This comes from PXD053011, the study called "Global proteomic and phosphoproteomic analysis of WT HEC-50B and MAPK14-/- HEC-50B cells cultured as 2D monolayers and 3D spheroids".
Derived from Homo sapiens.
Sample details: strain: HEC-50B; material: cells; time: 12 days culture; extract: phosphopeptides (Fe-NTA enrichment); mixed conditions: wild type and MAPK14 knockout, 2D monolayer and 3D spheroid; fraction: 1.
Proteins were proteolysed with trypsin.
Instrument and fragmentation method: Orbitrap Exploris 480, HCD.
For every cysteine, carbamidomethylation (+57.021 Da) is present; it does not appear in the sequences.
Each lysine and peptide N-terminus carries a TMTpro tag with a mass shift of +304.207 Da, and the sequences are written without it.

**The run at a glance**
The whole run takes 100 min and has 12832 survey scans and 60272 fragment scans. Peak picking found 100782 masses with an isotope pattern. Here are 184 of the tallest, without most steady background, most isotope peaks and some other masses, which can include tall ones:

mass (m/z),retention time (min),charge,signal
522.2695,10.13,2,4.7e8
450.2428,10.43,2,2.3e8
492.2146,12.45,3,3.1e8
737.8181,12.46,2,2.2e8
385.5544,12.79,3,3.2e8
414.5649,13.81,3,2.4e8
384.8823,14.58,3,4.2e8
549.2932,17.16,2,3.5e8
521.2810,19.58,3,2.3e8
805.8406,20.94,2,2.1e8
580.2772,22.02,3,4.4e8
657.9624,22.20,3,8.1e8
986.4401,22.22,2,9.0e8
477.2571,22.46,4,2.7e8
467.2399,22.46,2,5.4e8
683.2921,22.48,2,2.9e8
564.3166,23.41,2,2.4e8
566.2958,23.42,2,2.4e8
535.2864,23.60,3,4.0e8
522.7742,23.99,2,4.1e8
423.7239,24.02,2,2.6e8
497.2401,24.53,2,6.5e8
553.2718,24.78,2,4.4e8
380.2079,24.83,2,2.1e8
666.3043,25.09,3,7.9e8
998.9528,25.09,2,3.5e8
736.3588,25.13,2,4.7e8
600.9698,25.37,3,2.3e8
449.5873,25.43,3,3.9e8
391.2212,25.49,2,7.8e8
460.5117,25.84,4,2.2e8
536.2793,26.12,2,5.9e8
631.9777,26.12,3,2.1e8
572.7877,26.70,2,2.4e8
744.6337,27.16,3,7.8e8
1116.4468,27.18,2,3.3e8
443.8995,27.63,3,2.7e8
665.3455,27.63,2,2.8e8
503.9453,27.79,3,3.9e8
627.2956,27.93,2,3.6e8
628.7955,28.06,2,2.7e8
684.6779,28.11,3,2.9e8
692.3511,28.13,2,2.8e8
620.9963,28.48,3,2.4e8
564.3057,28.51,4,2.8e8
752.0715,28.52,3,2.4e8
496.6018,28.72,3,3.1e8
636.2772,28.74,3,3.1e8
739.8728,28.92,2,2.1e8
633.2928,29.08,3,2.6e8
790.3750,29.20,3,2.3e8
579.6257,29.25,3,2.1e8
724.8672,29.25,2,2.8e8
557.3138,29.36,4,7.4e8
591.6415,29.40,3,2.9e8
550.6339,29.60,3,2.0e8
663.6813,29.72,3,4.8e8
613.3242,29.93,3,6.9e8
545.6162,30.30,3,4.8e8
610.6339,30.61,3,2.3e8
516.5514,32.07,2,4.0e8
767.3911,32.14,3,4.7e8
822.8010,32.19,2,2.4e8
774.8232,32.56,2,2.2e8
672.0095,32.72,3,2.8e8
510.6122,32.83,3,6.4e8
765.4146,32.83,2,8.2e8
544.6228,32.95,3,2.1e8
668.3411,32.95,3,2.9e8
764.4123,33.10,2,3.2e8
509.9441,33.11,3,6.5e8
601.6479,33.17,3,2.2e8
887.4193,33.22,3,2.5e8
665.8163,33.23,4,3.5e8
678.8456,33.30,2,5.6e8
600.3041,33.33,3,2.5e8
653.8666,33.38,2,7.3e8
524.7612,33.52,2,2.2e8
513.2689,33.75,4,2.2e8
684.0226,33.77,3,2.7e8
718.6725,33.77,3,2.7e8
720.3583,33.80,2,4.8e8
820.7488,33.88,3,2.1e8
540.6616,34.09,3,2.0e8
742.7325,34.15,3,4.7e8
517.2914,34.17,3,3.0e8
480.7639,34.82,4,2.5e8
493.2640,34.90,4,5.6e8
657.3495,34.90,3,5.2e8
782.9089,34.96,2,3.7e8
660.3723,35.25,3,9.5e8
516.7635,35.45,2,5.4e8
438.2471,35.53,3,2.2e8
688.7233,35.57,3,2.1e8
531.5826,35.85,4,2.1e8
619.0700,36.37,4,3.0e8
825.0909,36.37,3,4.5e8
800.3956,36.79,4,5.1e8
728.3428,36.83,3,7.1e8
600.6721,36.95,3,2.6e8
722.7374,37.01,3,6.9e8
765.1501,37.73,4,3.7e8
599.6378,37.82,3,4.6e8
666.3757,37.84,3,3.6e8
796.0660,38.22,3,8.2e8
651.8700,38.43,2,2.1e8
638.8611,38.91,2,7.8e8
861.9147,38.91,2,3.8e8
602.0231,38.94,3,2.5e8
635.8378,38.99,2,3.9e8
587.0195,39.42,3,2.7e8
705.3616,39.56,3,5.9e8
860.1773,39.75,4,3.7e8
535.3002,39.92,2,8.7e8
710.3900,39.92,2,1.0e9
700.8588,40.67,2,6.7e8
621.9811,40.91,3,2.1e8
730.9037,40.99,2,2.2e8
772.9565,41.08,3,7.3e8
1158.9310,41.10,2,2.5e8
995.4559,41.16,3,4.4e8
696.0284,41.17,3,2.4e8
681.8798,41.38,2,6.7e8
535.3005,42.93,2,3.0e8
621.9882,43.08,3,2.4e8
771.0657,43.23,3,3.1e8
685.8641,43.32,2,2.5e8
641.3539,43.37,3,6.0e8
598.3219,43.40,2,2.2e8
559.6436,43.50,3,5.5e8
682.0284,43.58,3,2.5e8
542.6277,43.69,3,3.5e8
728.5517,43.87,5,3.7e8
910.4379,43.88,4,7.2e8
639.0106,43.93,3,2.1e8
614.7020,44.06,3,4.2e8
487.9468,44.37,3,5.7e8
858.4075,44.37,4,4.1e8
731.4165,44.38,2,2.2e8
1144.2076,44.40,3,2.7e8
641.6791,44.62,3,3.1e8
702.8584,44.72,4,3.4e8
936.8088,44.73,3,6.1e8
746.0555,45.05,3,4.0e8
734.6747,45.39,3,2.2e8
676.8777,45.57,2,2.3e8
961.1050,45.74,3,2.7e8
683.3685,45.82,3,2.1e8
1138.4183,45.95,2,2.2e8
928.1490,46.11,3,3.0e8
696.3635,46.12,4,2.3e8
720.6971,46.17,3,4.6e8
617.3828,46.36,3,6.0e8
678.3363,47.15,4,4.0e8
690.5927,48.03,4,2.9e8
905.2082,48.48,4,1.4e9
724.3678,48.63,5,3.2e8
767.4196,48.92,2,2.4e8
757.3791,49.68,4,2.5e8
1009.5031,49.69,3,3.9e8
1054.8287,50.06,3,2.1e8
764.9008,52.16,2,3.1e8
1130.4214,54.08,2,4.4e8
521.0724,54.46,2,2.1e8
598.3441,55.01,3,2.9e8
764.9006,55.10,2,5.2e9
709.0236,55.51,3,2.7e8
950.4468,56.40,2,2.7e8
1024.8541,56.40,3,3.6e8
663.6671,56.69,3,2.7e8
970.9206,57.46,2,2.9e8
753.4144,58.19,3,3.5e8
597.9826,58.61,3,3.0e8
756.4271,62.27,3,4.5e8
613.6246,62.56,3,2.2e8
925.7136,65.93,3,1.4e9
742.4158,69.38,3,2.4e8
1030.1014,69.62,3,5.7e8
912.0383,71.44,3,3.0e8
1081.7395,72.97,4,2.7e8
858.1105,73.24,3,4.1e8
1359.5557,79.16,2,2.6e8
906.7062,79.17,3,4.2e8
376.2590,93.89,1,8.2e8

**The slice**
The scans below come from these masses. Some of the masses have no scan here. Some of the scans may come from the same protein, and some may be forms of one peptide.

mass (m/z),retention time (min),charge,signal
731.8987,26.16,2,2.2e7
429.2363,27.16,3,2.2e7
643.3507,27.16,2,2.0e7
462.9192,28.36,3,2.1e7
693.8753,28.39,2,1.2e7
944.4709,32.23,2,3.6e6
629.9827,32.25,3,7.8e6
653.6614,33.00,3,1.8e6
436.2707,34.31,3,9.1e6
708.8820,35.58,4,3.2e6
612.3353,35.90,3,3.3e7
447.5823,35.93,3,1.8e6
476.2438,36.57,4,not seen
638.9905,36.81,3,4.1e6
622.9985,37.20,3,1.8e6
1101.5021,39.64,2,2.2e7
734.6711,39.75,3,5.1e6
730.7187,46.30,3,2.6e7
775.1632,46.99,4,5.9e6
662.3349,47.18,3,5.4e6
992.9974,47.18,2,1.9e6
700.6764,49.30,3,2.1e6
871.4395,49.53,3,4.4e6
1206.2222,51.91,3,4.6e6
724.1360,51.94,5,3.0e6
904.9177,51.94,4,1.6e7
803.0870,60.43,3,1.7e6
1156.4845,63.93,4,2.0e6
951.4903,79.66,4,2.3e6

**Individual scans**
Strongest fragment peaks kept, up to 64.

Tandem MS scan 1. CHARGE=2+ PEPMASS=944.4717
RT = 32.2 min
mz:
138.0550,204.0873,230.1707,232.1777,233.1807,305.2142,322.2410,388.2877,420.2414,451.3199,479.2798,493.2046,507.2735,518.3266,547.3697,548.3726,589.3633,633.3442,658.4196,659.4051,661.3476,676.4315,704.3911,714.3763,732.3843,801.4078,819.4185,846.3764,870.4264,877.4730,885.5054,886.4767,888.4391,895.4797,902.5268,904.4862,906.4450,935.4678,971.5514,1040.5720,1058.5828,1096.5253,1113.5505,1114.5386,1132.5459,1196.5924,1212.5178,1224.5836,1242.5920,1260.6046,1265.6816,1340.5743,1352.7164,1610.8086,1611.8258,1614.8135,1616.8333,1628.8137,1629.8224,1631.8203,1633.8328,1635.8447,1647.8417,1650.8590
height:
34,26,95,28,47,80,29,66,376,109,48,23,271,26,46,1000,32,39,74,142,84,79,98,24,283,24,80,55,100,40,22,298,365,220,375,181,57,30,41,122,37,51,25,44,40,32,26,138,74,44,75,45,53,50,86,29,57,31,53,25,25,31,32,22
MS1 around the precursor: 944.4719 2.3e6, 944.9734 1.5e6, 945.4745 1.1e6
Identified fragments:
451.3199 → y1 +K
548.3726 → y2 +P
676.4315 → y3 +Q
902.5268 → y5 +PE
420.2414 → b1 +D
507.2735 → b2 +S
661.3476 → b4 +PG
732.3843 → b5 +A
819.4185 → b6 +S
1212.5178 → b9 +S[Phospho]PE
1340.5743 → b10 +Q
658.4196 → y3-H2O
659.4051 → y3-NH3
885.5054 → y5-NH3
971.5514 → y6-H3PO4
1058.5828 → y7-H3PO4
714.3763 → b5-H2O
801.4078 → b6-H2O
888.4391 → b7-H3PO4
1114.5386 → b9-H3PO4
1242.5920 → b10-H3PO4
479.2798 → a2
704.3911 → a5
895.4797 → p-H3PO4(2+)
935.4678 → p-H2O(2+)
305.2142 → cleaved tag
What it could be:
1) DSPGASS[Phospho]PEQPK: 0.99
Source protein: ETS-related transcription factor Elf-1 (ELF1, P32519)

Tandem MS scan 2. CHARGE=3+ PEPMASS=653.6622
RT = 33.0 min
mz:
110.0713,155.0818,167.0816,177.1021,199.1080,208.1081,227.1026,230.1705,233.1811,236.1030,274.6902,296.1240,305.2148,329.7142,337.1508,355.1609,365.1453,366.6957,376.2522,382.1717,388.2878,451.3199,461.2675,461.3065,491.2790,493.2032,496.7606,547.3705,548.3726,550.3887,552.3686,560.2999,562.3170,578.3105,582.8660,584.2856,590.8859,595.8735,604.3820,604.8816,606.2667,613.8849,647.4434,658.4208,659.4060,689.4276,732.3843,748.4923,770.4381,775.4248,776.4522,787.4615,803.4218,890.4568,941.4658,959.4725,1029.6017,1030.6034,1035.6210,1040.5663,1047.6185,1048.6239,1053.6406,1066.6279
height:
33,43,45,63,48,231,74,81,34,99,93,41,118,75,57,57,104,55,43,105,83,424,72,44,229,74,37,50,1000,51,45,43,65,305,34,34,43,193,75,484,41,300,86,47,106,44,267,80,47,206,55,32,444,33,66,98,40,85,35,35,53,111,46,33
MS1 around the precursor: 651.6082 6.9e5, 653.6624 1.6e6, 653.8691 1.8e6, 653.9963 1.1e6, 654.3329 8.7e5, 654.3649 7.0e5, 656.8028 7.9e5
Relative to scan 1, this peptide measures about 71.04 Da heavier. Shared peaks include scan 1's y1 and y2. Moved by the same mass: that scan's b1 to 491.2790 (b2 here), b2 to 578.3105 (b3 here), b4 to 732.3843 (b5 here), b5 to 803.4218 (b6 here), b6 to 890.4568 (b7 here).
Identified fragments:
451.3199 → y1 +K
548.3726 → y2 +P
274.6902 → y2(2+)
376.2522 → b1 +A
491.2790 → b2 +D
578.3105 → b3 +S
732.3843 → b5 +PG
803.4218 → b6 +A
890.4568 → b7 +S
658.4208 → y3-H2O
659.4060 → y3-NH3
787.4615 → y4-H2O
560.2999 → b3-H2O
959.4725 → b8-H3PO4
775.4248 → a6
155.0818 → int PG
199.1080 → int PE-CO
227.1026 → int PE
337.1508 → int PEQ-H2O
355.1609 → int PEQ
305.2148 → cleaved tag
What it could be:
1) ADSPGASS[Phospho]PEQPK: 0.98
Source protein: ETS-related transcription factor Elf-1 (ELF1, P32519)

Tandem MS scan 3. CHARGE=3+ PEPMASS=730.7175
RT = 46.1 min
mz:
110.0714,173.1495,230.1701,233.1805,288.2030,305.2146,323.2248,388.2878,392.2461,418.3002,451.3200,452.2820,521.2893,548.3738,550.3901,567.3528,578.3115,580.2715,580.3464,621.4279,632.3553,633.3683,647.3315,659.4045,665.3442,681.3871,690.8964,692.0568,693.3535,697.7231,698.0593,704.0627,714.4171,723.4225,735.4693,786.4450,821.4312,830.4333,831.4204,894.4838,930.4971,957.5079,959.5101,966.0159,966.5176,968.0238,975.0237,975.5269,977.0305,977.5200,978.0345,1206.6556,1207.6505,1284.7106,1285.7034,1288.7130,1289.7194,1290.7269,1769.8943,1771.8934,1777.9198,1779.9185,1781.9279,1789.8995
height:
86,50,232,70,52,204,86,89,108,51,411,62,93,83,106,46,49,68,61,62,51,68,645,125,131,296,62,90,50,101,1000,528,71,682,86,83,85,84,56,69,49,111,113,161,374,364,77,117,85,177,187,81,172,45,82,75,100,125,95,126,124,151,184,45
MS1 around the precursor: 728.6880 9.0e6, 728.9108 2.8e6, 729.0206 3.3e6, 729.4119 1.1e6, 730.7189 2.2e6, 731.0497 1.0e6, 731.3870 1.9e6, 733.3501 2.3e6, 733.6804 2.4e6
Identified fragments:
451.3200 → y1 +K
550.3901 → y2 +V
621.4279 → y3 +A
735.4693 → y4 +N
567.3528 → y7(2+) +RLE
392.2461 → b1 +S
521.2893 → b2 +E
578.3115 → b3 +G
665.3442 → b4 +S
714.4171 → y10-H3PO4(2+)
786.4450 → y12-H3PO4(2+)
647.3315 → b4-H2O
831.4204 → b6-H3PO4
821.4312 → b13-H3PO4(2+)
698.0593 → p-H3PO4(3+)
305.2146 → cleaved tag
What it could be:
1) SEGSPS[Phospho]QRLENAVK: 0.50
2) SEGS[Phospho]PSQRLENAVK: 0.50
These differ only in where the modification sits.
Source protein: Mitogen-activated protein kinase kinase kinase kinase 4 (MAP4K4, O95819)

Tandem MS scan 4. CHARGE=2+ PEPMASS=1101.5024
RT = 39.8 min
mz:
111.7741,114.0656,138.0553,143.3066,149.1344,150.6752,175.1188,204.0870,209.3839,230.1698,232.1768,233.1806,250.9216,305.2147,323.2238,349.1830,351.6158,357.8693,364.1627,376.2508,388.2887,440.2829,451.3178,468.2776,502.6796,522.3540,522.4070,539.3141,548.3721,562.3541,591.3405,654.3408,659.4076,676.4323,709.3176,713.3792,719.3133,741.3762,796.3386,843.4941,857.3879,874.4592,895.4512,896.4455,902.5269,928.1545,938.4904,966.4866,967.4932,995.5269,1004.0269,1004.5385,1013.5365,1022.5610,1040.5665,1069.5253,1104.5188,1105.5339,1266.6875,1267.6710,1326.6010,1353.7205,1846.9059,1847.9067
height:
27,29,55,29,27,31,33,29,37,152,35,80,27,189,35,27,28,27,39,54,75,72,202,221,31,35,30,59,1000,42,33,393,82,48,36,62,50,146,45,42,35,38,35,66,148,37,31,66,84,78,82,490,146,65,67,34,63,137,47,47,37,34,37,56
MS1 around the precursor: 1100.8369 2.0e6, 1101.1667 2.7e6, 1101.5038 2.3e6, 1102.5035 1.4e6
Against scan 1, this peptide measures about 314.06 Da heavier. Shared peaks include that scan's y1, y2, y3 and y5.
Identified fragments:
451.3178 → y1 +K
548.3721 → y2 +P
676.4323 → y3 +Q
902.5269 → y5 +PE
1069.5253 → y6 +S[Phospho]
468.2776 → b1 +Y
539.3141 → b2 +A
654.3408 → b3 +D
741.3762 → b4 +S
895.4512 → b6 +PG
966.4866 → b7 +A
659.4076 → y3-NH3
440.2829 → a1
713.3792 → a4
938.4904 → a7
305.2147 → cleaved tag
What it could be:
1) YADSPGAS[Phospho]S[Phospho]PEQPK: 0.99
Source protein: ETS-related transcription factor Elf-1 (ELF1, P32519)

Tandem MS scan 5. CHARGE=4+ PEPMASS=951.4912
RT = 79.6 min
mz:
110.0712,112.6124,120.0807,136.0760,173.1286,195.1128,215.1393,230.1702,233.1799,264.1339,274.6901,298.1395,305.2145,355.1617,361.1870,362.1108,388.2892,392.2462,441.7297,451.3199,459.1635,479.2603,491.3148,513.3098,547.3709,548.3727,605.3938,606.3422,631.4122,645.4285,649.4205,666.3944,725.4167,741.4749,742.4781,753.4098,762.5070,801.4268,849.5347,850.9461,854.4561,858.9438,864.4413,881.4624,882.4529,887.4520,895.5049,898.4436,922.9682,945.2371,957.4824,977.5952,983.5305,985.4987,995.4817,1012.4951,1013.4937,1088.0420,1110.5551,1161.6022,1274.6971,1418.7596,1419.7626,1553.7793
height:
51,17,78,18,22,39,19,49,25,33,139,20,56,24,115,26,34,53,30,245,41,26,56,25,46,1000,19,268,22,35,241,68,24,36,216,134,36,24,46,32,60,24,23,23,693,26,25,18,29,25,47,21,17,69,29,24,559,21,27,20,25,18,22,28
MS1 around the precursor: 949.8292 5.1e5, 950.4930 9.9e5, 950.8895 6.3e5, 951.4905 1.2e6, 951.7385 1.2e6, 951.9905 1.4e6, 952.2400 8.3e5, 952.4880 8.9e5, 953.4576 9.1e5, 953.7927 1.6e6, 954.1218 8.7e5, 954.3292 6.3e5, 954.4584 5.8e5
Identified fragments:
451.3199 → y1 +K
548.3727 → y2 +P
274.6901 → y2(2+)
649.4205 → y3 +T
762.5070 → y4 +L
849.5347 → y5 +S
977.5952 → y7 +GA
392.2462 → b1 +S
491.3148 → b2 +V
606.3422 → b3 +D
753.4098 → b4 +F
882.4529 → b5 +E
1013.4937 → b6 +M
1110.5551 → b7 +P
631.4122 → y3-H2O
864.4413 → b5-H2O
995.4817 → b6-H2O
725.4167 → a4
854.4561 → a5
985.4987 → a6
195.1128 → int PP
215.1393 → int LT
298.1395 → int PAE
355.1617 → int GPAE
362.1108 → int PPS[Phospho]
459.1635 → int PPPS[Phospho]
110.0712 → imm H
120.0807 → imm F
305.2145 → cleaved tag
What it could be:
1) SVDFEMPPPS[Phospho]PPLNLHELSGPAEGASLTPK: 0.75
2) SVDFEMPPPSPPLNLHELS[Phospho]GPAEGASLTPK: 0.15
These differ only in where the modification sits.
Source protein: SRC kinase signaling inhibitor 1 (SRCIN1, Q9C0H9)

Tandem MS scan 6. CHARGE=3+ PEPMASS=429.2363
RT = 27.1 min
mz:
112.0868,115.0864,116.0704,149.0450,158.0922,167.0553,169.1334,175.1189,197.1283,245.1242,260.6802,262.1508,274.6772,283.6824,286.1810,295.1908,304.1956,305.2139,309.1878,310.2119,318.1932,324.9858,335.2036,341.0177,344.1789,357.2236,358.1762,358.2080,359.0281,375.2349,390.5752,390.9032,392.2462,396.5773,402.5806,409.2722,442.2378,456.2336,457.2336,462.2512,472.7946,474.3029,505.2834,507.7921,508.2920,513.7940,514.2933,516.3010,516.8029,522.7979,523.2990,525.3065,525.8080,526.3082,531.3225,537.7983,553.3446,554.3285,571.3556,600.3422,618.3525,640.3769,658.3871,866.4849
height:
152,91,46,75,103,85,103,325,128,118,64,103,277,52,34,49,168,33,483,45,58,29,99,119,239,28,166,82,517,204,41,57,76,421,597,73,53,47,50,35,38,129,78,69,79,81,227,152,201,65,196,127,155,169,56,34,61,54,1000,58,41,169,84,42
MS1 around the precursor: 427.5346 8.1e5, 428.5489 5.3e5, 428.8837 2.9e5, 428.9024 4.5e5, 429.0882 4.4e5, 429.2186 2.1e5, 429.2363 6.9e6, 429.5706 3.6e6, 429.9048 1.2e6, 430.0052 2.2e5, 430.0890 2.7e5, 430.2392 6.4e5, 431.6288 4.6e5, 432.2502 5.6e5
Identified fragments:
175.1189 → y1 +R
262.1508 → y2 +S
375.2349 → y3 +L
474.3029 → y4 +V
571.3556 → y5 +P
286.1810 → y5(2+)
392.2462 → b1 +S
274.6772 → b2(2+) +R
358.1762 → b3(2+) +S[Phospho]
456.2336 → b5(2+) +PV
158.0922 → y1-NH3
245.1242 → y2-NH3
357.2236 → y3-H2O
358.2080 → y3-NH3
553.3446 → y5-H2O
554.3285 → y5-NH3
640.3769 → y6-H3PO4
531.3225 → b2-NH3
309.1878 → b3-H3PO4(2+)
396.5773 → p-H3PO4(3+)
169.1334 → int PV-CO
197.1283 → int PV
310.2119 → int PVL
112.0868 → imm R-NH3
305.2139 → cleaved tag
What it could be:
1) SRS[Phospho]PVLSR: 0.99
Source protein: Mitogen-activated protein kinase kinase kinase kinase 4 (MAP4K4, O95819)

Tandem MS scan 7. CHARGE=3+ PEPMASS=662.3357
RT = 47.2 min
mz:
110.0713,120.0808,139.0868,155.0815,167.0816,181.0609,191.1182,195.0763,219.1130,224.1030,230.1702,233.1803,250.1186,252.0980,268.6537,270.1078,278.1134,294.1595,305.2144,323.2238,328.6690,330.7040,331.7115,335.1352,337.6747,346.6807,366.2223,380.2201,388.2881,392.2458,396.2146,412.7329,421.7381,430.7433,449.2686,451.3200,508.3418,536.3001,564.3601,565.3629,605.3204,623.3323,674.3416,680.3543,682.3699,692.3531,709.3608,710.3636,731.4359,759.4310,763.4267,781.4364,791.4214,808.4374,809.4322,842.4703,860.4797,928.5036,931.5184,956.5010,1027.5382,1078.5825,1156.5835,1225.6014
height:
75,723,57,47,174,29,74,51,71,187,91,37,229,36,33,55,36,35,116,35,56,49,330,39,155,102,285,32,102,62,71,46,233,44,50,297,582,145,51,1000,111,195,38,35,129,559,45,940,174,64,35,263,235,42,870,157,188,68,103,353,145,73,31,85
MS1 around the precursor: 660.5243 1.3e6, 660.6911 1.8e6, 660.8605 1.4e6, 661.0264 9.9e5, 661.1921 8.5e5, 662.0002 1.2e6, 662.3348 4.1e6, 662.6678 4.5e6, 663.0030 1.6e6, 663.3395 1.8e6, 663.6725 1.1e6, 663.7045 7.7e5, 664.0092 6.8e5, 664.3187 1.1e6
Identified fragments:
451.3200 → y1 +K
508.3418 → y2 +G
565.3629 → y3 +G
331.7115 → y4(2+) +P
392.2458 → b1 +S
449.2686 → b2 +G
536.3001 → b3 +S
623.3323 → b4 +S
710.3636 → b5 +S
809.4322 → b6 +V
956.5010 → b7 +F
1027.5382 → b8 +A
1156.5835 → b9 +E
731.4359 → y5-H3PO4
366.2223 → y5-H3PO4(2+)
860.4797 → y6-H3PO4
430.7433 → y6-H3PO4(2+)
931.5184 → y7-H3PO4
1078.5825 → y8-H3PO4
605.3204 → b4-H2O
692.3531 → b5-H2O
791.4214 → b6-H2O
1225.6014 → b10-H3PO4
682.3699 → a5
781.4364 → a6
928.5036 → a7
155.0815 → int PG
191.1182 → int FA-CO
219.1130 → int FA
120.0808 → imm F
305.2144 → cleaved tag
What it could be:
1) SGSSSVFAES[Phospho]PGGK: 0.99
Source protein: SRC kinase signaling inhibitor 1 (SRCIN1, Q9C0H9)

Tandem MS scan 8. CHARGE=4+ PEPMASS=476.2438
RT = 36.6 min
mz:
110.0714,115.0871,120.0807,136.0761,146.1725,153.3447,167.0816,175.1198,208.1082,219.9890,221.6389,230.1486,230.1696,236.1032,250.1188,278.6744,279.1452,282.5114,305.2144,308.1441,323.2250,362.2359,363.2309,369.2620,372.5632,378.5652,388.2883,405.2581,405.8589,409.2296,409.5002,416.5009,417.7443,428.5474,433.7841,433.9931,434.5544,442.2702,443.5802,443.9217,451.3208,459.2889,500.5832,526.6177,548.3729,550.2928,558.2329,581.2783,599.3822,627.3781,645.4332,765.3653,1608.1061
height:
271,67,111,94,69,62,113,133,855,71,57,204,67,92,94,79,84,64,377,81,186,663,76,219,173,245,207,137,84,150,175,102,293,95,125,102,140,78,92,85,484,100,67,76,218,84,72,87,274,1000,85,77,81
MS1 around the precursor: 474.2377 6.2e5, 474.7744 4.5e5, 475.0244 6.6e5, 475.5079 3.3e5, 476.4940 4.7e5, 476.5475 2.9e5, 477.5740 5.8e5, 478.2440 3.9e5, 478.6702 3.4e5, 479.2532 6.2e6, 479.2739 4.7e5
Identified fragments:
451.3208 → y1 +K
548.3729 → y2 +P
362.2359 → b1 +G
459.2889 → b2 +P
305.2144 → cleaved tag
What it could be:
1) GPPPRS[Phospho]GGPS[Phospho]PK: 0.75
Source protein: RNA binding motif protein, X-linked-like-1 (RBMXL1, Q96E39), if the peptide is right

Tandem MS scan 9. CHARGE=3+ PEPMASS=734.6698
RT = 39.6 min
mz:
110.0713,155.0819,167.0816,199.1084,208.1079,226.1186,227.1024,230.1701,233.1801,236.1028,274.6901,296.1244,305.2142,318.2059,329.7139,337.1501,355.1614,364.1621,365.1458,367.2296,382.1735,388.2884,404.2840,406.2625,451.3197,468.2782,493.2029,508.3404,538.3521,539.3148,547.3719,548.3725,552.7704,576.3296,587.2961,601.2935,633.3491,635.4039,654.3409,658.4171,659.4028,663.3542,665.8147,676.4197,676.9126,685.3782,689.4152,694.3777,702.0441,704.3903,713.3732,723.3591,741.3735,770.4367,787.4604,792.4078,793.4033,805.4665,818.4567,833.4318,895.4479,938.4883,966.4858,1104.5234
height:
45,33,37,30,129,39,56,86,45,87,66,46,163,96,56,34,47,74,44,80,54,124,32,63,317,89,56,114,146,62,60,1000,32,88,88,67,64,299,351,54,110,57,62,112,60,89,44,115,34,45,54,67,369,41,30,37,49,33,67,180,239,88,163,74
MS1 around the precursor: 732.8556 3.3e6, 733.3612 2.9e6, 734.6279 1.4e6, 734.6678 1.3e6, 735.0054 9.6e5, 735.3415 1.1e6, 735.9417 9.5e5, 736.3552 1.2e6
Same neutral mass as scan 4, at another charge and at about the same time. The peaks in common include scan 4's b1, b2, b3, b4, b6, b7, y1 and y2.
Identified fragments:
451.3197 → y1 +K
548.3725 → y2 +P
274.6901 → y2(2+)
805.4665 → y4 +EQ
468.2782 → b1 +Y
539.3148 → b2 +A
654.3409 → b3 +D
741.3735 → b4 +S
895.4479 → b6 +PG
966.4858 → b7 +A
658.4171 → y3-H2O
659.4028 → y3-NH3
787.4604 → y4-H2O
723.3591 → b4-H2O
938.4883 → a7
155.0819 → int PG
199.1084 → int PE-CO
226.1186 → int QP
227.1024 → int PE
337.1501 → int PEQ-H2O
355.1614 → int PEQ
305.2142 → cleaved tag
What it could be:
1) YADSPGAS[Phospho]S[Phospho]PEQPK: 0.99
Source protein: ETS-related transcription factor Elf-1 (ELF1, P32519)

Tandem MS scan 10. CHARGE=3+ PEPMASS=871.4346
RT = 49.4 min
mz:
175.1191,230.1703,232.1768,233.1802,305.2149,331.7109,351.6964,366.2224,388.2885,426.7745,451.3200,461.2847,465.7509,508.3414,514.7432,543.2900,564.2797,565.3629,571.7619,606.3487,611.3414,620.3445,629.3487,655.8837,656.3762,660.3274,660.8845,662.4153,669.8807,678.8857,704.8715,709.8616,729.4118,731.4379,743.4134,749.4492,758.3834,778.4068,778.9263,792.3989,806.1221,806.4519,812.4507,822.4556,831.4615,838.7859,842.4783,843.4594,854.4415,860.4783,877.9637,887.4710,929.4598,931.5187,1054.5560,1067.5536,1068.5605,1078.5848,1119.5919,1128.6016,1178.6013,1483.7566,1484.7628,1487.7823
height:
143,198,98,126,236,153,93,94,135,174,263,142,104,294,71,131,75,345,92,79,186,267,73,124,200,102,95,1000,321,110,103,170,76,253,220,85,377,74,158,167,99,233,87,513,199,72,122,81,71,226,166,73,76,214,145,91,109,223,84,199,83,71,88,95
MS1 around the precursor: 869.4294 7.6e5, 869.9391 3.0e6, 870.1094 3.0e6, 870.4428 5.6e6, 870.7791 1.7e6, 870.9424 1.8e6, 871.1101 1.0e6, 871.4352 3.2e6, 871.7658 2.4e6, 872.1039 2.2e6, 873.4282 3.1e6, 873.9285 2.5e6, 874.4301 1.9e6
Relative to scan 7, this peptide measures about 627.30 Da heavier. Recurring here: scan 7's y1, y2, y3 and y4(2+).
Identified fragments:
451.3200 → y1 +K
508.3414 → y2 +G
565.3629 → y3 +G
662.4153 → y4 +P
331.7109 → y4(2+)
426.7745 → b2(2+) +KD
792.3989 → b9(2+)
731.4379 → y5-H3PO4
366.2224 → y5-H3PO4(2+)
860.4783 → y6-H3PO4
931.5187 → y7-H3PO4
1078.5848 → y8-H3PO4
461.2847 → b3-H3PO4(2+)
620.3445 → b7-H3PO4(2+)
660.3274 → b7-H2O(2+)
669.8807 → b8-H3PO4(2+)
709.8616 → b8-H2O(2+)
743.4134 → b9-H3PO4(2+)
778.9263 → b10-H3PO4(2+)
843.4594 → b11-H3PO4(2+)
305.2149 → cleaved tag
What it could be:
1) KDS[Phospho]GSSSVFAES[Phospho]PGGK: 0.50
2) KDSGSSS[Phospho]VFAES[Phospho]PGGK: 0.25
3) KDSGSS[Phospho]SVFAES[Phospho]PGGK: 0.15
4) KDSGS[Phospho]SSVFAES[Phospho]PGGK: 0.05
These differ only in where the modification sits.
Source protein: SRC kinase signaling inhibitor 1 (SRCIN1, Q9C0H9)

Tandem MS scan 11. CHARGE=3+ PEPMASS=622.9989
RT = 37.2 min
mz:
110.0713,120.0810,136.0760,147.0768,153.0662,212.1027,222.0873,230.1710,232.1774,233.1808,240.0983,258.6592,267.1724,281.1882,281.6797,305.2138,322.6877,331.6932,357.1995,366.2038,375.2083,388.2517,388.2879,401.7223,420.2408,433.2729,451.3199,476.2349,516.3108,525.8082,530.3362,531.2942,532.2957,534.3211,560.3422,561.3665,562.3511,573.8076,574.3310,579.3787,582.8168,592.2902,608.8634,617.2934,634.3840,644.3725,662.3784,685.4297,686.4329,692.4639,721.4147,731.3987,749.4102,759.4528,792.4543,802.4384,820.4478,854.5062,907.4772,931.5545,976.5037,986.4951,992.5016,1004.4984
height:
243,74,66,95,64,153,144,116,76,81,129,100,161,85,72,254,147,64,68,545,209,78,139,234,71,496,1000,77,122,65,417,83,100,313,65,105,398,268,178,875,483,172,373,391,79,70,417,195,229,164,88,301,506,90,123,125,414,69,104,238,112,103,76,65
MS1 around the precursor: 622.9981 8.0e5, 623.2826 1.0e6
Identified fragments:
451.3199 → y1 +K
579.3787 → y2 +Q
692.4639 → y3 +L
433.2729 → b1 +Q
534.3211 → b2 +T
662.3784 → b3 +Q
749.4102 → b4 +S
820.4478 → b5 +A
907.4772 → b6 +S
561.3665 → y2-H2O
562.3511 → y2-NH3
281.6797 → y2-NH3(2+)
388.2517 → y4-H2O(2+)
516.3108 → b2-H2O
644.3725 → b3-H2O
731.3987 → b4-H2O
802.4384 → b5-H2O
976.5037 → b7-H3PO4
634.3840 → a3
721.4147 → a4
792.4543 → a5
305.2138 → cleaved tag
What it could be:
1) QTQSASS[Phospho]TLQK: 0.65
2) QTQSASST[Phospho]LQK: 0.30
These differ only in where the modification sits.
Source protein: Mitogen-activated protein kinase kinase kinase kinase 4 (MAP4K4, O95819)

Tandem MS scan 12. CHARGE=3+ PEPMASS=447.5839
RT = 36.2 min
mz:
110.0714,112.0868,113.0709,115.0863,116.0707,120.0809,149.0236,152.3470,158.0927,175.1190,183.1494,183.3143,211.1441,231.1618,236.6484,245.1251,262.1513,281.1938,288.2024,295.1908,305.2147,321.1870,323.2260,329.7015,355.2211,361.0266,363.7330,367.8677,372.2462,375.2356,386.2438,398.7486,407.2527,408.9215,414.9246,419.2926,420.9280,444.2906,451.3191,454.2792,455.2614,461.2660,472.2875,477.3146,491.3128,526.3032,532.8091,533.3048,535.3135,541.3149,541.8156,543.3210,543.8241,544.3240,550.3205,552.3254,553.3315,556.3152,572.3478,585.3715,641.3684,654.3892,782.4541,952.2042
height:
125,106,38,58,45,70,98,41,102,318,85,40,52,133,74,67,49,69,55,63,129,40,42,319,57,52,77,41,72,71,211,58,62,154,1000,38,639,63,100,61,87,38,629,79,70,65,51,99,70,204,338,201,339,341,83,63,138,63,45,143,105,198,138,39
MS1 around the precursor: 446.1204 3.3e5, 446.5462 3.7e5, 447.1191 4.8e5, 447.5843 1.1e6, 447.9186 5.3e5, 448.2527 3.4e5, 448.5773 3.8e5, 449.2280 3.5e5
Identified fragments:
175.1190 → y1 +R
262.1513 → y2 +S
375.2356 → y3 +L
472.2875 → y4 +P
236.6484 → y4(2+)
585.3715 → y5 +L
231.1618 → b1(2+) +R
295.1908 → b2(2+) +Q
158.0927 → y1-NH3
245.1251 → y2-NH3
454.2792 → y4-H2O
455.2614 → y4-NH3
654.3892 → y6-H3PO4
782.4541 → y7-H3PO4
572.3478 → b2-NH3
329.7015 → b3-H3PO4(2+)
386.2438 → b4-H3PO4(2+)
491.3128 → b6-H3PO4(2+)
414.9246 → p-H3PO4(3+)
183.1494 → int LP-CO
211.1441 → int LP
112.0868 → imm R-NH3
305.2147 → cleaved tag
What it could be:
1) RQS[Phospho]LPLSR: 0.99
Source protein: SRC kinase signaling inhibitor 1 (SRCIN1, Q9C0H9)

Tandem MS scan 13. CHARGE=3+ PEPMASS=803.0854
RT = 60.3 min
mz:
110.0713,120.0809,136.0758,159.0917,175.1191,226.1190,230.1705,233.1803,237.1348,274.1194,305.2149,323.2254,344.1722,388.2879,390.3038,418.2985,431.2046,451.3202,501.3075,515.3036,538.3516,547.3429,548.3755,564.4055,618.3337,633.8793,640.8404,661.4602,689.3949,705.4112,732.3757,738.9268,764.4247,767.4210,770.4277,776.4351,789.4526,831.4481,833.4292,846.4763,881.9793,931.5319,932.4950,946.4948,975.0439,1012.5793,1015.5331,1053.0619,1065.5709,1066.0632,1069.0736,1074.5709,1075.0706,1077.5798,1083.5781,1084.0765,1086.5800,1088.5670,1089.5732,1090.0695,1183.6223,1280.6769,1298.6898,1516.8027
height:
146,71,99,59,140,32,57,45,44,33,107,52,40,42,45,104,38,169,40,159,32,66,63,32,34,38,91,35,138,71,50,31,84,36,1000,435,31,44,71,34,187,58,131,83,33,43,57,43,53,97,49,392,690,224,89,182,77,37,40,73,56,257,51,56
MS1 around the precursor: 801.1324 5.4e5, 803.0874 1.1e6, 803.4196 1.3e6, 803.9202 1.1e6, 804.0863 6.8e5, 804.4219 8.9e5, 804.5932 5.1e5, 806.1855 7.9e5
Identified fragments:
175.1191 → y1 +R
618.3337 → y5
732.3757 → y6 +N
833.4292 → y7 +T
932.4950 → y8 +V
418.2985 → b1 +L
547.3429 → b2 +E
705.4112 → b4 +TG
515.3036 → b7(2+) +APR
344.1722 → y2-NH3
431.2046 → y3-NH3
1015.5331 → y9-H3PO4
1086.5800 → y10-H3PO4
1183.6223 → y11-H3PO4
1280.6769 → y12-H3PO4
640.8404 → y12-H3PO4(2+)
767.4210 → y14-H3PO4(2+)
831.4481 → y16-H3PO4(2+)
946.4948 → y18-H3PO4(2+)
1012.5793 → b7-NH3
689.3949 → b11-H3PO4(2+)
738.9268 → b12-H3PO4(2+)
789.4526 → b13-H3PO4(2+)
846.4763 → b14-H3PO4(2+)
881.9793 → b15-H3PO4(2+)
931.5319 → b16-H3PO4(2+)
975.0439 → b17-H3PO4(2+)
390.3038 → a1
770.4277 → p-H3PO4(3+)
226.1190 → int GAP
274.1194 → int SW
159.0917 → imm W
305.2149 → cleaved tag
What it could be:
1) LETGAPRPPAT[Phospho]VTNAVSWR: 0.99
Source protein: AP-1 complex subunit mu-1 (AP1M1, Q9BXS5)

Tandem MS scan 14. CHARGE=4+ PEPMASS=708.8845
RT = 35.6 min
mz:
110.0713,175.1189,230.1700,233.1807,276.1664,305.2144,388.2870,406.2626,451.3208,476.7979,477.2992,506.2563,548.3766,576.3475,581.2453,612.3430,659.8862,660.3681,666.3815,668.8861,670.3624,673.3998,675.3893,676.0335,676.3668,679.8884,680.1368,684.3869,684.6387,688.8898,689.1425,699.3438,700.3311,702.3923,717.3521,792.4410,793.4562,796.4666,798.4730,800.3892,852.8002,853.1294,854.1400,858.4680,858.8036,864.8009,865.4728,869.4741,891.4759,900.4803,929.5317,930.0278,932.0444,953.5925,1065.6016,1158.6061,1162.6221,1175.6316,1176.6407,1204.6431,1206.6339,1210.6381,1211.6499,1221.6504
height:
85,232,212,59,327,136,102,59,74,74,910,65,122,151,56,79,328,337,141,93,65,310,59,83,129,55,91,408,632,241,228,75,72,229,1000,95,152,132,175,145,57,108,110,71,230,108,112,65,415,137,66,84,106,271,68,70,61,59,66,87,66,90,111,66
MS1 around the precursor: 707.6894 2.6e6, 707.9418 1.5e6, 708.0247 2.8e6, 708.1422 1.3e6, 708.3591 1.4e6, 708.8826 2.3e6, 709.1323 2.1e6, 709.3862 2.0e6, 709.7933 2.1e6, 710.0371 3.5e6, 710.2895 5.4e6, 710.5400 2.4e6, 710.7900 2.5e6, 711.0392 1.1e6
Identified fragments:
175.1189 → y1 +R
276.1664 → y2 +T
506.2563 → y4 +TE
717.3521 → y6 +PN
406.2626 → b1 +T
953.5925 → b3 +KD
477.2992 → b3(2+)
576.3475 → b5(2+) +PT
702.3923 → b7(2+) +HD
699.3438 → y6-H2O
700.3311 → y6-NH3
800.3892 → y7-H3PO4
666.3815 → y9-H3PO4(2+)
891.4759 → y13-H3PO4(2+)
684.3869 → p-H3PO4(4+)
110.0713 → imm H
305.2144 → cleaved tag
684.6387 → p-H3PO4(4+) isotope
What it could be:
1) TKDPTHDVKT[Phospho]PNTETR: 0.99
Source protein: Cytoskeleton-associated protein 2 (CKAP2, Q8WWK9)

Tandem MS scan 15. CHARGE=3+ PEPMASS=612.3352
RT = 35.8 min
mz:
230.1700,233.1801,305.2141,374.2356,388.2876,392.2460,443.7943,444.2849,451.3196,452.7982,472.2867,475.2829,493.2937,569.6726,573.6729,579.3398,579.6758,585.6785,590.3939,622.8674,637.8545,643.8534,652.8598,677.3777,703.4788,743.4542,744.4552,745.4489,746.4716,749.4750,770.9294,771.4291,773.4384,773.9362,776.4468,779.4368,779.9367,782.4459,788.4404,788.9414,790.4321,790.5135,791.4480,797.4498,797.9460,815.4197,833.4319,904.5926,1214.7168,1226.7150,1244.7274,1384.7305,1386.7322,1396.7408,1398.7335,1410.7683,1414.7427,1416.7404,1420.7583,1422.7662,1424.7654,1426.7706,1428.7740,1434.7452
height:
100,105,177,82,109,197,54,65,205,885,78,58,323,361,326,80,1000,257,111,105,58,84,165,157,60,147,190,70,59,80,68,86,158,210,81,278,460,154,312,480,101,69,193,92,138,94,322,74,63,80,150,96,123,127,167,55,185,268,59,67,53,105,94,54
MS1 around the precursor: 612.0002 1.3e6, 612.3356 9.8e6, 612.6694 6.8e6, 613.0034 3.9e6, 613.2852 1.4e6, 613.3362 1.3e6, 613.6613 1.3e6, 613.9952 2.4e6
Identified fragments:
451.3196 → y1 +K
904.5926 → y5
452.7982 → y5(2+)
392.2460 → b1 +S
493.2937 → b2 +T
677.3777 → b4 +PS
590.3939 → y2-NH3
703.4788 → y3-NH3
790.5135 → y4-NH3
443.7943 → y5-H2O(2+)
444.2849 → y5-NH3(2+)
1244.7274 → y9-H3PO4
622.8674 → y9-H3PO4(2+)
475.2829 → b2-H2O
833.4319 → b6-H3PO4
643.8534 → b10-H3PO4(2+)
579.6758 → p-H3PO4(3+)
305.2141 → cleaved tag
What it could be:
1) STPSSS[Phospho]PSLRK: 0.70
2) STPSS[Phospho]SPSLRK: 0.25
These differ only in where the modification sits.
Source protein: Protein Aster-A (GRAMD1A, Q96CP6)

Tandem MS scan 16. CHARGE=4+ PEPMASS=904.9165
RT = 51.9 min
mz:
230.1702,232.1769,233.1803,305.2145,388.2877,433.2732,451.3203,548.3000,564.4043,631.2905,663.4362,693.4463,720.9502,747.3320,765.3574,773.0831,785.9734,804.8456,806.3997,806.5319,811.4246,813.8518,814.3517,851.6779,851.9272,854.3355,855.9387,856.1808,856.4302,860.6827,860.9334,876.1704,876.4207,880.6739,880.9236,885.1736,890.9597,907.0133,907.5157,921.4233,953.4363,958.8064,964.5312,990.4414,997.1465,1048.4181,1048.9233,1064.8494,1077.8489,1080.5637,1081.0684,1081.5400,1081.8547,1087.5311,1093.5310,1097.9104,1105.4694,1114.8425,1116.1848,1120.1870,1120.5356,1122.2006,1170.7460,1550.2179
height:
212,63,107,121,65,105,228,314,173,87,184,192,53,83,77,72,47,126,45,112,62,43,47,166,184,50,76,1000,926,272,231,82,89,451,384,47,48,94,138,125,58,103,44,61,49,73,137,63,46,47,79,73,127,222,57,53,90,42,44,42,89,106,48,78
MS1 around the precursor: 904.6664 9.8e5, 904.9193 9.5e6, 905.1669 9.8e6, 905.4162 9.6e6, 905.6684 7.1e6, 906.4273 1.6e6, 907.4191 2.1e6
Identified fragments:
451.3203 → y1 +K
564.4043 → y2 +L
693.4463 → y3 +E
806.5319 → y4 +I
663.4362 → y6(2+) +SK
720.9502 → y7(2+) +D
907.0133 → y10(2+) +NEE
964.5312 → y11(2+) +D
433.2732 → b1 +Q
548.3000 → b2 +N[Deamidated]
806.3997 → b5 +GSN
921.4233 → b6 +D
990.4414 → b7-H2O
1105.4694 → b8-H2O
631.2905 → b9-H2O(2+)
305.2145 → cleaved tag
907.5157 → y10(2+) isotope
What it could be:
1) QN[Deamidated]GSNDSDRY[Phospho]S[Phospho]DNEEDSKIELK: 0.90
Source protein: Lamina-associated polypeptide 2, isoforms beta/gamma (TMPO, P42167)

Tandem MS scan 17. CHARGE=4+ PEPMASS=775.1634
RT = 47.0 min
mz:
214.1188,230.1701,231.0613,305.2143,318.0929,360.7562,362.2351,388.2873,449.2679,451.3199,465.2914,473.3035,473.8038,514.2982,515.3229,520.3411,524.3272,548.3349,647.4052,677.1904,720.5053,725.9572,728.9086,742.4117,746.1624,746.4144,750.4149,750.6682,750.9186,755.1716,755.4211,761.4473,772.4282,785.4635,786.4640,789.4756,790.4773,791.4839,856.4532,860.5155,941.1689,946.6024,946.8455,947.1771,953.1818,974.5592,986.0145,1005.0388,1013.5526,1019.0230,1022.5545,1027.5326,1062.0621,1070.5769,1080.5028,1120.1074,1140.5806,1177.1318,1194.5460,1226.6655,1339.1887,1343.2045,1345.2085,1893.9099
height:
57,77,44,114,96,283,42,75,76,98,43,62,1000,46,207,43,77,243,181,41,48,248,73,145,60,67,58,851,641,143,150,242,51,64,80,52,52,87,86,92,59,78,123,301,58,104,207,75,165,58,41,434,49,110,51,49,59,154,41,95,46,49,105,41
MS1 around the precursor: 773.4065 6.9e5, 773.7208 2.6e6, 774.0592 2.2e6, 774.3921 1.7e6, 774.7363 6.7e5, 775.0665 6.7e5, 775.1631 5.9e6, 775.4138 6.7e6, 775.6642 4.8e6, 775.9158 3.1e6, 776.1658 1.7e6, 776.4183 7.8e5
Identified fragments:
451.3199 → y1 +K
720.5053 → y3 +IR
360.7562 → y3(2+)
946.6024 → y5 +PE
473.8038 → y5(2+)
362.2351 → b1 +G
449.2679 → b2 +S
548.3349 → b3 +V
647.4052 → b4 +V
761.4473 → b5 +N
860.5155 → b6 +V
974.5592 → b7 +N
772.4282 → b12(2+)
986.0145 → b16(2+)
465.2914 → y5-NH3(2+)
515.3229 → y6-H3PO4(2+)
728.9086 → y10-H3PO4(2+)
1013.5526 → y15-H3PO4(2+)
1070.5769 → y16-H3PO4(2+)
1120.1074 → y17-H3PO4(2+)
1177.1318 → y18-H3PO4(2+)
1226.6655 → y19-H3PO4(2+)
1027.5326 → b17-H3PO4(2+)
1140.5806 → b19-H3PO4(2+)
520.3411 → a3
750.6682 → p-H3PO4(4+)
214.1188 → int VN
305.2143 → cleaved tag
750.9186 → p-H3PO4(4+) isotope
What it could be:
1) GSVVNVNPTNTRPQSDT[Phospho]PEIRK: 0.99
Source protein: Mitogen-activated protein kinase kinase kinase kinase 4 (MAP4K4, O95819)

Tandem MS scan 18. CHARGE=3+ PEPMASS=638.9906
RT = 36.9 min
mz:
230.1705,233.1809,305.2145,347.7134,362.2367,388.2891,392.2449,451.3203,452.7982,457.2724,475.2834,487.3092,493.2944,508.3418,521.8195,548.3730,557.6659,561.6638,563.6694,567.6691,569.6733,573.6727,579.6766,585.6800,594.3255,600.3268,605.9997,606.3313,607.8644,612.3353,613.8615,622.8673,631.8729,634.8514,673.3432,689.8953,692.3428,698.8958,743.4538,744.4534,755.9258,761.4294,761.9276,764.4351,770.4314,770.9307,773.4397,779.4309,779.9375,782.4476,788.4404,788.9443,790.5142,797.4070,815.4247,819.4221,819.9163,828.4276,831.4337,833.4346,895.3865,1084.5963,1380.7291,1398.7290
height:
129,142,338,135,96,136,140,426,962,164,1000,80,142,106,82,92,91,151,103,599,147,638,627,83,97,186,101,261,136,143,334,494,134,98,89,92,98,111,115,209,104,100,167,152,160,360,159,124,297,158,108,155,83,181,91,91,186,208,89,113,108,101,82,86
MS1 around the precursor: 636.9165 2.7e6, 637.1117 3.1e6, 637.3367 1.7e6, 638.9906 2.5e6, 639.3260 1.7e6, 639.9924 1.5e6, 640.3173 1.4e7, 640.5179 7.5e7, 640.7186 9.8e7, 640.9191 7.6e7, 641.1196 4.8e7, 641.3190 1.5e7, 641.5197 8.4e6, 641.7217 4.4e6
Identified fragments:
451.3203 → y1 +K
452.7982 → y5(2+)
392.2449 → b1 +S
790.5142 → y4-NH3
487.3092 → y6-H3PO4(2+)
622.8673 → y9-H3PO4(2+)
475.2834 → b2-H3PO4
606.3313 → p-H3PO4(3+)
305.2145 → cleaved tag
What it could be:
1) ST[Phospho]PSSS[Phospho]PSLRK: 0.50
2) STPSS[Phospho]S[Phospho]PSLRK: 0.20
3) STPS[Phospho]SS[Phospho]PSLRK: 0.10
These differ only in where the modification sits.
Source protein: Protein Aster-A (GRAMD1A, Q96CP6)

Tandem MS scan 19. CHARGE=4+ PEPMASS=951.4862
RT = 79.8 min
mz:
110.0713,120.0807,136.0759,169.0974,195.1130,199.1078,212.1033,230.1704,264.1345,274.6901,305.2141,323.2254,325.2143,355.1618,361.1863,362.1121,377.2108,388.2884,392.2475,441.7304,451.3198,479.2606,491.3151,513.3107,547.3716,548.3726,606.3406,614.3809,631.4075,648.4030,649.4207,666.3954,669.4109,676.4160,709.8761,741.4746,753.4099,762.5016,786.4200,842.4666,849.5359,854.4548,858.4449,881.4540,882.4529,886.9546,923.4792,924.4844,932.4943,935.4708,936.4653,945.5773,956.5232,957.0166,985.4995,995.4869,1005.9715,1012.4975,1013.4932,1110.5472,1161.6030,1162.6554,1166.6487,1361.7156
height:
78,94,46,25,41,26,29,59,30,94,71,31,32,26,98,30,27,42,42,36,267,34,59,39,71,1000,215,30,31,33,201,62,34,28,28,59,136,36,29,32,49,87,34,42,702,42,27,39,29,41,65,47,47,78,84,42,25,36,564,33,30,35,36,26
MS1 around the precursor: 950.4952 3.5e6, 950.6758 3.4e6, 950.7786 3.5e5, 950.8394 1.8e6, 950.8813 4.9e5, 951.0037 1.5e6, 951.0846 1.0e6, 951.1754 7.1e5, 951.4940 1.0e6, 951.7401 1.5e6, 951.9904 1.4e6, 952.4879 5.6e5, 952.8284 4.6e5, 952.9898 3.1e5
Identified fragments:
451.3198 → y1 +K
548.3726 → y2 +P
274.6901 → y2(2+)
649.4207 → y3 +T
325.2143 → y3(2+)
762.5016 → y4 +L
849.5359 → y5 +S
1166.6487 → y20(2+)
392.2475 → b1 +S
491.3151 → b2 +V
606.3406 → b3 +D
753.4099 → b4 +F
882.4529 → b5 +E
1013.4932 → b6 +M
1110.5472 → b7 +P
631.4075 → y3-H2O
995.4869 → b6-H2O
854.4548 → a5
985.4995 → a6
169.0974 → int PA
195.1130 → int PP
199.1078 → int TP
355.1618 → int GPAE
362.1121 → int PPS[Phospho]
110.0713 → imm H
120.0807 → imm F
305.2141 → cleaved tag
What it could be:
1) SVDFEMPPPS[Phospho]PPLNLHELSGPAEGASLTPK: 0.80
2) SVDFEMPPPSPPLNLHELS[Phospho]GPAEGASLTPK: 0.05
These differ only in where the modification sits.
Source protein: SRC kinase signaling inhibitor 1 (SRCIN1, Q9C0H9)

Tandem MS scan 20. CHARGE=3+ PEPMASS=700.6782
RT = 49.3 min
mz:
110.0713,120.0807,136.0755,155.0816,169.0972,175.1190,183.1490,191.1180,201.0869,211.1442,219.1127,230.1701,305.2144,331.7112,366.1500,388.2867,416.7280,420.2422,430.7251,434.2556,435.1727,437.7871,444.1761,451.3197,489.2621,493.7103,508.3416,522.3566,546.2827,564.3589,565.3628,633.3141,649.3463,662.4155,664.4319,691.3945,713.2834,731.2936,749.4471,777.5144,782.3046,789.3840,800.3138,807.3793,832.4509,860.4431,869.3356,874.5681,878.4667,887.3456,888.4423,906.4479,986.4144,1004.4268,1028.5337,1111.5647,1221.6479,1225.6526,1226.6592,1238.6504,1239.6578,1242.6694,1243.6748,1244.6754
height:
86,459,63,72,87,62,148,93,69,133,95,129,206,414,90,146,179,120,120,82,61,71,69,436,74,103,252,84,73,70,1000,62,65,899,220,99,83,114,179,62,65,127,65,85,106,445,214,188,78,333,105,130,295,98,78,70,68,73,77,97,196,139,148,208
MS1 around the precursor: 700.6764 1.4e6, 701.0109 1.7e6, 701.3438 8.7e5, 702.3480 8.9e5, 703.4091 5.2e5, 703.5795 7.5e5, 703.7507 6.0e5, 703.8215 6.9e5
Compared with scan 7, this peptide measures about 115.03 Da heavier. The peaks in common include scan 7's y1, y2, y3 and y4(2+).
Identified fragments:
451.3197 → y1 +K
508.3416 → y2 +G
565.3628 → y3 +G
662.4155 → y4 +P
331.7112 → y4(2+)
749.4471 → y5 +S
420.2422 → b1 +D
731.2936 → b4 +S[Phospho]GS
1004.4268 → b7 +SSV
489.2621 → b2-H3PO4
546.2827 → b3-H3PO4
633.3141 → b4-H3PO4
713.2834 → b4-H2O
800.3138 → b5-H2O
807.3793 → b6-H3PO4
887.3456 → b6-H2O
906.4479 → b7-H3PO4
986.4144 → b7-H2O
155.0816 → int PG
191.1180 → int FA-CO
201.0869 → int AE
219.1127 → int FA
120.0807 → imm F
305.2144 → cleaved tag
What it could be:
1) DS[Phospho]GSSSVFAESPGGK: 0.98
Source protein: SRC kinase signaling inhibitor 1 (SRCIN1, Q9C0H9)

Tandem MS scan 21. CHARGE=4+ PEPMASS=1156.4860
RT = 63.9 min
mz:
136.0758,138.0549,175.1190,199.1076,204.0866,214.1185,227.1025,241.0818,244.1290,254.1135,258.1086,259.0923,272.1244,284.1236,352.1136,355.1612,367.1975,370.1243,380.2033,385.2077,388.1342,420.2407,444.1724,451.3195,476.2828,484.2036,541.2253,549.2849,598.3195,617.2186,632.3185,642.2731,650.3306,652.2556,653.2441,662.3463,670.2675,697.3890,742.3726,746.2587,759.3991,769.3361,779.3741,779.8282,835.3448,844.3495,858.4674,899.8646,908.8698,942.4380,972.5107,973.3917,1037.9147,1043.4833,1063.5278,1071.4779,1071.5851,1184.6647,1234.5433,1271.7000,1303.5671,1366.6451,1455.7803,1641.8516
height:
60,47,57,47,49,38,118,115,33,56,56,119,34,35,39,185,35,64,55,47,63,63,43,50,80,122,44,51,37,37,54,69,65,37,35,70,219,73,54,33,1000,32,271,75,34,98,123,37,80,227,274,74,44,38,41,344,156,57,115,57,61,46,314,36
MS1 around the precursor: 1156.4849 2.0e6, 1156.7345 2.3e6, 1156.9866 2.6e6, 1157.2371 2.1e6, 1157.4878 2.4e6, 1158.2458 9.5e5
Identified fragments:
175.1190 → y1 +R
476.2828 → y4 +STL
662.3463 → y6 +GE
759.3991 → y7 +P
380.2033 → y7(2+)
858.4674 → y8 +V
972.5107 → y9 +N
1071.5851 → y10 +V
1184.6647 → y11 +I
1271.7000 → y12 +S
1455.7803 → y14 +PS
1641.8516 → y16 +GE
420.2407 → b1 +D
549.2849 → b2 +E
650.3306 → b3 +T
779.3741 → b4 +E
942.4380 → b5 +Y
1071.4779 → b6 +E
1234.5433 → b7 +Y
742.3726 → y7-NH3
632.3185 → b3-H2O
1303.5671 → b8-H3PO4
1043.4833 → a6
199.1076 → int PE-CO
214.1185 → int VN
227.1025 → int PE
241.0818 → int EE-H2O
254.1135 → int PSS-H2O
258.1086 → int EQ
259.0923 → int EE
272.1244 → int PSS
284.1236 → int GEP
355.1612 → int PEQ
370.1243 → int EEE-H2O
385.2077 → int PSSI
388.1342 → int EEE
444.1724 → int EQEG
484.2036 → int PEQE
541.2253 → int PEQEG
598.3195 → int PSSIVN
670.2675 → int PEQEGE
136.0758 → imm Y
What it could be:
1) DETEYEYS[Phospho]GS[Phospho]EEEEEEVPEQEGEPSSIVNVPGESTLR: 0.98
Source protein: Mitogen-activated protein kinase kinase kinase kinase 4 (MAP4K4, O95819)

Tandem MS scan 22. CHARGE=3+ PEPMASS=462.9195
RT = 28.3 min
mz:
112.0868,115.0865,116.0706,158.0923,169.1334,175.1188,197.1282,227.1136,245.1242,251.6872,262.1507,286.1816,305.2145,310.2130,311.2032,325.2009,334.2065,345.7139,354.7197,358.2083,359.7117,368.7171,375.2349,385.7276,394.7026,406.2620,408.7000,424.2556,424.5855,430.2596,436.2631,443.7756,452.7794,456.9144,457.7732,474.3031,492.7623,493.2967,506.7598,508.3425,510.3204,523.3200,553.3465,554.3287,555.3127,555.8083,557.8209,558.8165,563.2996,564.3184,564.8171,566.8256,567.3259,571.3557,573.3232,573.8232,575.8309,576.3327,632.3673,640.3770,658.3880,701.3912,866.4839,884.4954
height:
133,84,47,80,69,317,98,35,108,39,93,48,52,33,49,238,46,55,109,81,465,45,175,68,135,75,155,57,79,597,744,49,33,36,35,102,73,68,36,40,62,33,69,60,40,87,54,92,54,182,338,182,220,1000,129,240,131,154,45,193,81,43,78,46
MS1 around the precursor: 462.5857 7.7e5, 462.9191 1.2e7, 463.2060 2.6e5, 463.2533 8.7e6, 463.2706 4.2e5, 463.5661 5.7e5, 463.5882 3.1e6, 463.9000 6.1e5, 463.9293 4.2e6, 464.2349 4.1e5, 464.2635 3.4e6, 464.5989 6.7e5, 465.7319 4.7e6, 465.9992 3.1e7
Relative to scan 6, this peptide measures about 101.05 Da heavier. The peaks in common include scan 6's y1, y2, y3, y4, y5 and y5(2+). Shifted by that mass, divided by the ion's charge: scan 6's b1 to 493.2967 (b2 here), b2(2+) to 325.2009 (b3(2+) here), b3(2+) to 408.7000 (b4(2+) here), b5(2+) to 506.7598 (b6(2+) here).
Identified fragments:
175.1188 → y1 +R
262.1507 → y2 +S
375.2349 → y3 +L
474.3031 → y4 +V
571.3557 → y5 +P
286.1816 → y5(2+)
406.2620 → b1 +T
493.2967 → b2 +S
325.2009 → b3(2+) +R
408.7000 → b4(2+) +S[Phospho]
506.7598 → b6(2+) +PV
563.2996 → b7(2+) +L
158.0923 → y1-NH3
245.1242 → y2-NH3
358.2083 → y3-NH3
553.3465 → y5-H2O
554.3287 → y5-NH3
640.3770 → y6-H3PO4
632.3673 → b3-NH3
359.7117 → b4-H3PO4(2+)
457.7732 → b6-H3PO4(2+)
430.2596 → p-H3PO4(3+)
456.9144 → p-H2O(3+)
169.1334 → int PV-CO
197.1282 → int PV
310.2130 → int PVL
112.0868 → imm R-NH3
305.2145 → cleaved tag
What it could be:
1) TSRS[Phospho]PVLSR: 0.99
Source protein: Mitogen-activated protein kinase kinase kinase kinase 4 (MAP4K4, O95819)

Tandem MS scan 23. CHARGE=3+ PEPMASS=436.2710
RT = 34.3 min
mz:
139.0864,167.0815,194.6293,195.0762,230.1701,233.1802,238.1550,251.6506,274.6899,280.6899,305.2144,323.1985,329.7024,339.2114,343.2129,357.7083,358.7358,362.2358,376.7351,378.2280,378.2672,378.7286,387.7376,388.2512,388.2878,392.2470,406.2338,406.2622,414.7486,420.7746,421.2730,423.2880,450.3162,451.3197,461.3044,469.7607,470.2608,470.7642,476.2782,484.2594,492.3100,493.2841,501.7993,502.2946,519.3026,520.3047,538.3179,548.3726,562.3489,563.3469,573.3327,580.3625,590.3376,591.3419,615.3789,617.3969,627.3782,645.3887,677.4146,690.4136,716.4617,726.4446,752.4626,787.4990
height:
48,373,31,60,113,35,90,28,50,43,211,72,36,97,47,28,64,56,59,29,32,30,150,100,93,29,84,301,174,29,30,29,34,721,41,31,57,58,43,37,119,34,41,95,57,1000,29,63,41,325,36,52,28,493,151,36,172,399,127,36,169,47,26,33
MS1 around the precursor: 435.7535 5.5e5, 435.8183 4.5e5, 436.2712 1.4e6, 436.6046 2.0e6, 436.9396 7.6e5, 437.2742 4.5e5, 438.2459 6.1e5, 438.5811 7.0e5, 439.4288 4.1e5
Identified fragments: none
What it could be: no peptide assigned

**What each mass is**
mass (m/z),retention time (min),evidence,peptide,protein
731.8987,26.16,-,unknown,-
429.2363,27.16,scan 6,SRS[Phospho]PVLSR,MAP4K4
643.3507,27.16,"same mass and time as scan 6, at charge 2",SRS[Phospho]PVLSR,MAP4K4
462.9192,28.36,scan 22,TSRS[Phospho]PVLSR,MAP4K4
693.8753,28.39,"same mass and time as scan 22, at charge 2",TSRS[Phospho]PVLSR,MAP4K4
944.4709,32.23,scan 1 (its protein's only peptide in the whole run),DSPGASS[Phospho]PEQPK,ELF1 (rests on one peptide)
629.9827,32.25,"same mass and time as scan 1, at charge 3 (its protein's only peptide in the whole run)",DSPGASS[Phospho]PEQPK,ELF1 (rests on one peptide)
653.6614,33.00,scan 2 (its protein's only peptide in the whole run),ADSPGASS[Phospho]PEQPK,ELF1 (rests on one peptide)
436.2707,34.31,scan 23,unknown,-
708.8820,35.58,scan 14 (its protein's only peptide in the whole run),TKDPTHDVKT[Phospho]PNTETR,CKAP2 (rests on one peptide)
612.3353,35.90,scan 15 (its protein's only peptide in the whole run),STPSSS[Phospho]PSLRK (site uncertain),GRAMD1A (rests on one peptide)
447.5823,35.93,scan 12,RQS[Phospho]LPLSR,SRCIN1
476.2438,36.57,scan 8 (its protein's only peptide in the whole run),GPPPRS[Phospho]GGPS[Phospho]PK (uncertain),"RBMXL1, if the peptide is right (rests on one peptide)"
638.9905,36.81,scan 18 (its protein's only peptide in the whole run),ST[Phospho]PSSS[Phospho]PSLRK (site uncertain),GRAMD1A (rests on one peptide)
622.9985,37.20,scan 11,QTQSASS[Phospho]TLQK (site uncertain),MAP4K4
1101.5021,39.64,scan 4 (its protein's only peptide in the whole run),YADSPGAS[Phospho]S[Phospho]PEQPK,ELF1 (rests on one peptide)
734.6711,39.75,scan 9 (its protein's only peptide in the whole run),YADSPGAS[Phospho]S[Phospho]PEQPK,ELF1 (rests on one peptide)
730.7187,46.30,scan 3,SEGSPS[Phospho]QRLENAVK (site uncertain),MAP4K4
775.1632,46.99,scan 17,GSVVNVNPTNTRPQSDT[Phospho]PEIRK,MAP4K4
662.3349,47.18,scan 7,SGSSSVFAES[Phospho]PGGK,SRCIN1
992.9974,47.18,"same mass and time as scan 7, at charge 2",SGSSSVFAES[Phospho]PGGK,SRCIN1
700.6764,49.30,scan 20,DS[Phospho]GSSSVFAESPGGK,SRCIN1
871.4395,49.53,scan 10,KDS[Phospho]GSSSVFAES[Phospho]PGGK (site uncertain),SRCIN1
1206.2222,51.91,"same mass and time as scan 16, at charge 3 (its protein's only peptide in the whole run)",QN[Deamidated]GSNDSDRY[Phospho]S[Phospho]DNEEDSKIELK,TMPO (rests on one peptide)
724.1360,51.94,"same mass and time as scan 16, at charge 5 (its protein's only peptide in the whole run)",QN[Deamidated]GSNDSDRY[Phospho]S[Phospho]DNEEDSKIELK,TMPO (rests on one peptide)
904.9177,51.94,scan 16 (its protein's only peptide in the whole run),QN[Deamidated]GSNDSDRY[Phospho]S[Phospho]DNEEDSKIELK,TMPO (rests on one peptide)
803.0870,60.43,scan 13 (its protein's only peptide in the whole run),LETGAPRPPAT[Phospho]VTNAVSWR,AP1M1 (rests on one peptide)
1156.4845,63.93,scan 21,DETEYEYS[Phospho]GS[Phospho]EEEEEEVPEQEGEPSSIVNVPGESTLR,MAP4K4
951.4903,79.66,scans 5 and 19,SVDFEMPPPS[Phospho]PPLNLHELSGPAEGASLTPK (site uncertain),SRCIN1

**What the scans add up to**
- Scans 1, 2, 4 and 9: 3 peptides of ETS-related transcription factor Elf-1 (ELF1, P32519). These scans cover residues 160-173 of its 619 residues.
- Scans 3, 6, 11, 17, 21 and 22: 6 peptides of Mitogen-activated protein kinase kinase kinase kinase 4 (MAP4K4, O95819). These scans cover residues 317-353, 628-636, 712-725, 839-849 and 899-920 of its 1239 residues.
- Scans 5, 7, 10, 12, 19 and 20: 5 peptides of SRC kinase signaling inhibitor 1 (SRCIN1, Q9C0H9). These scans cover residues 163-170, 511-526 and 857-886 of its 1183 residues.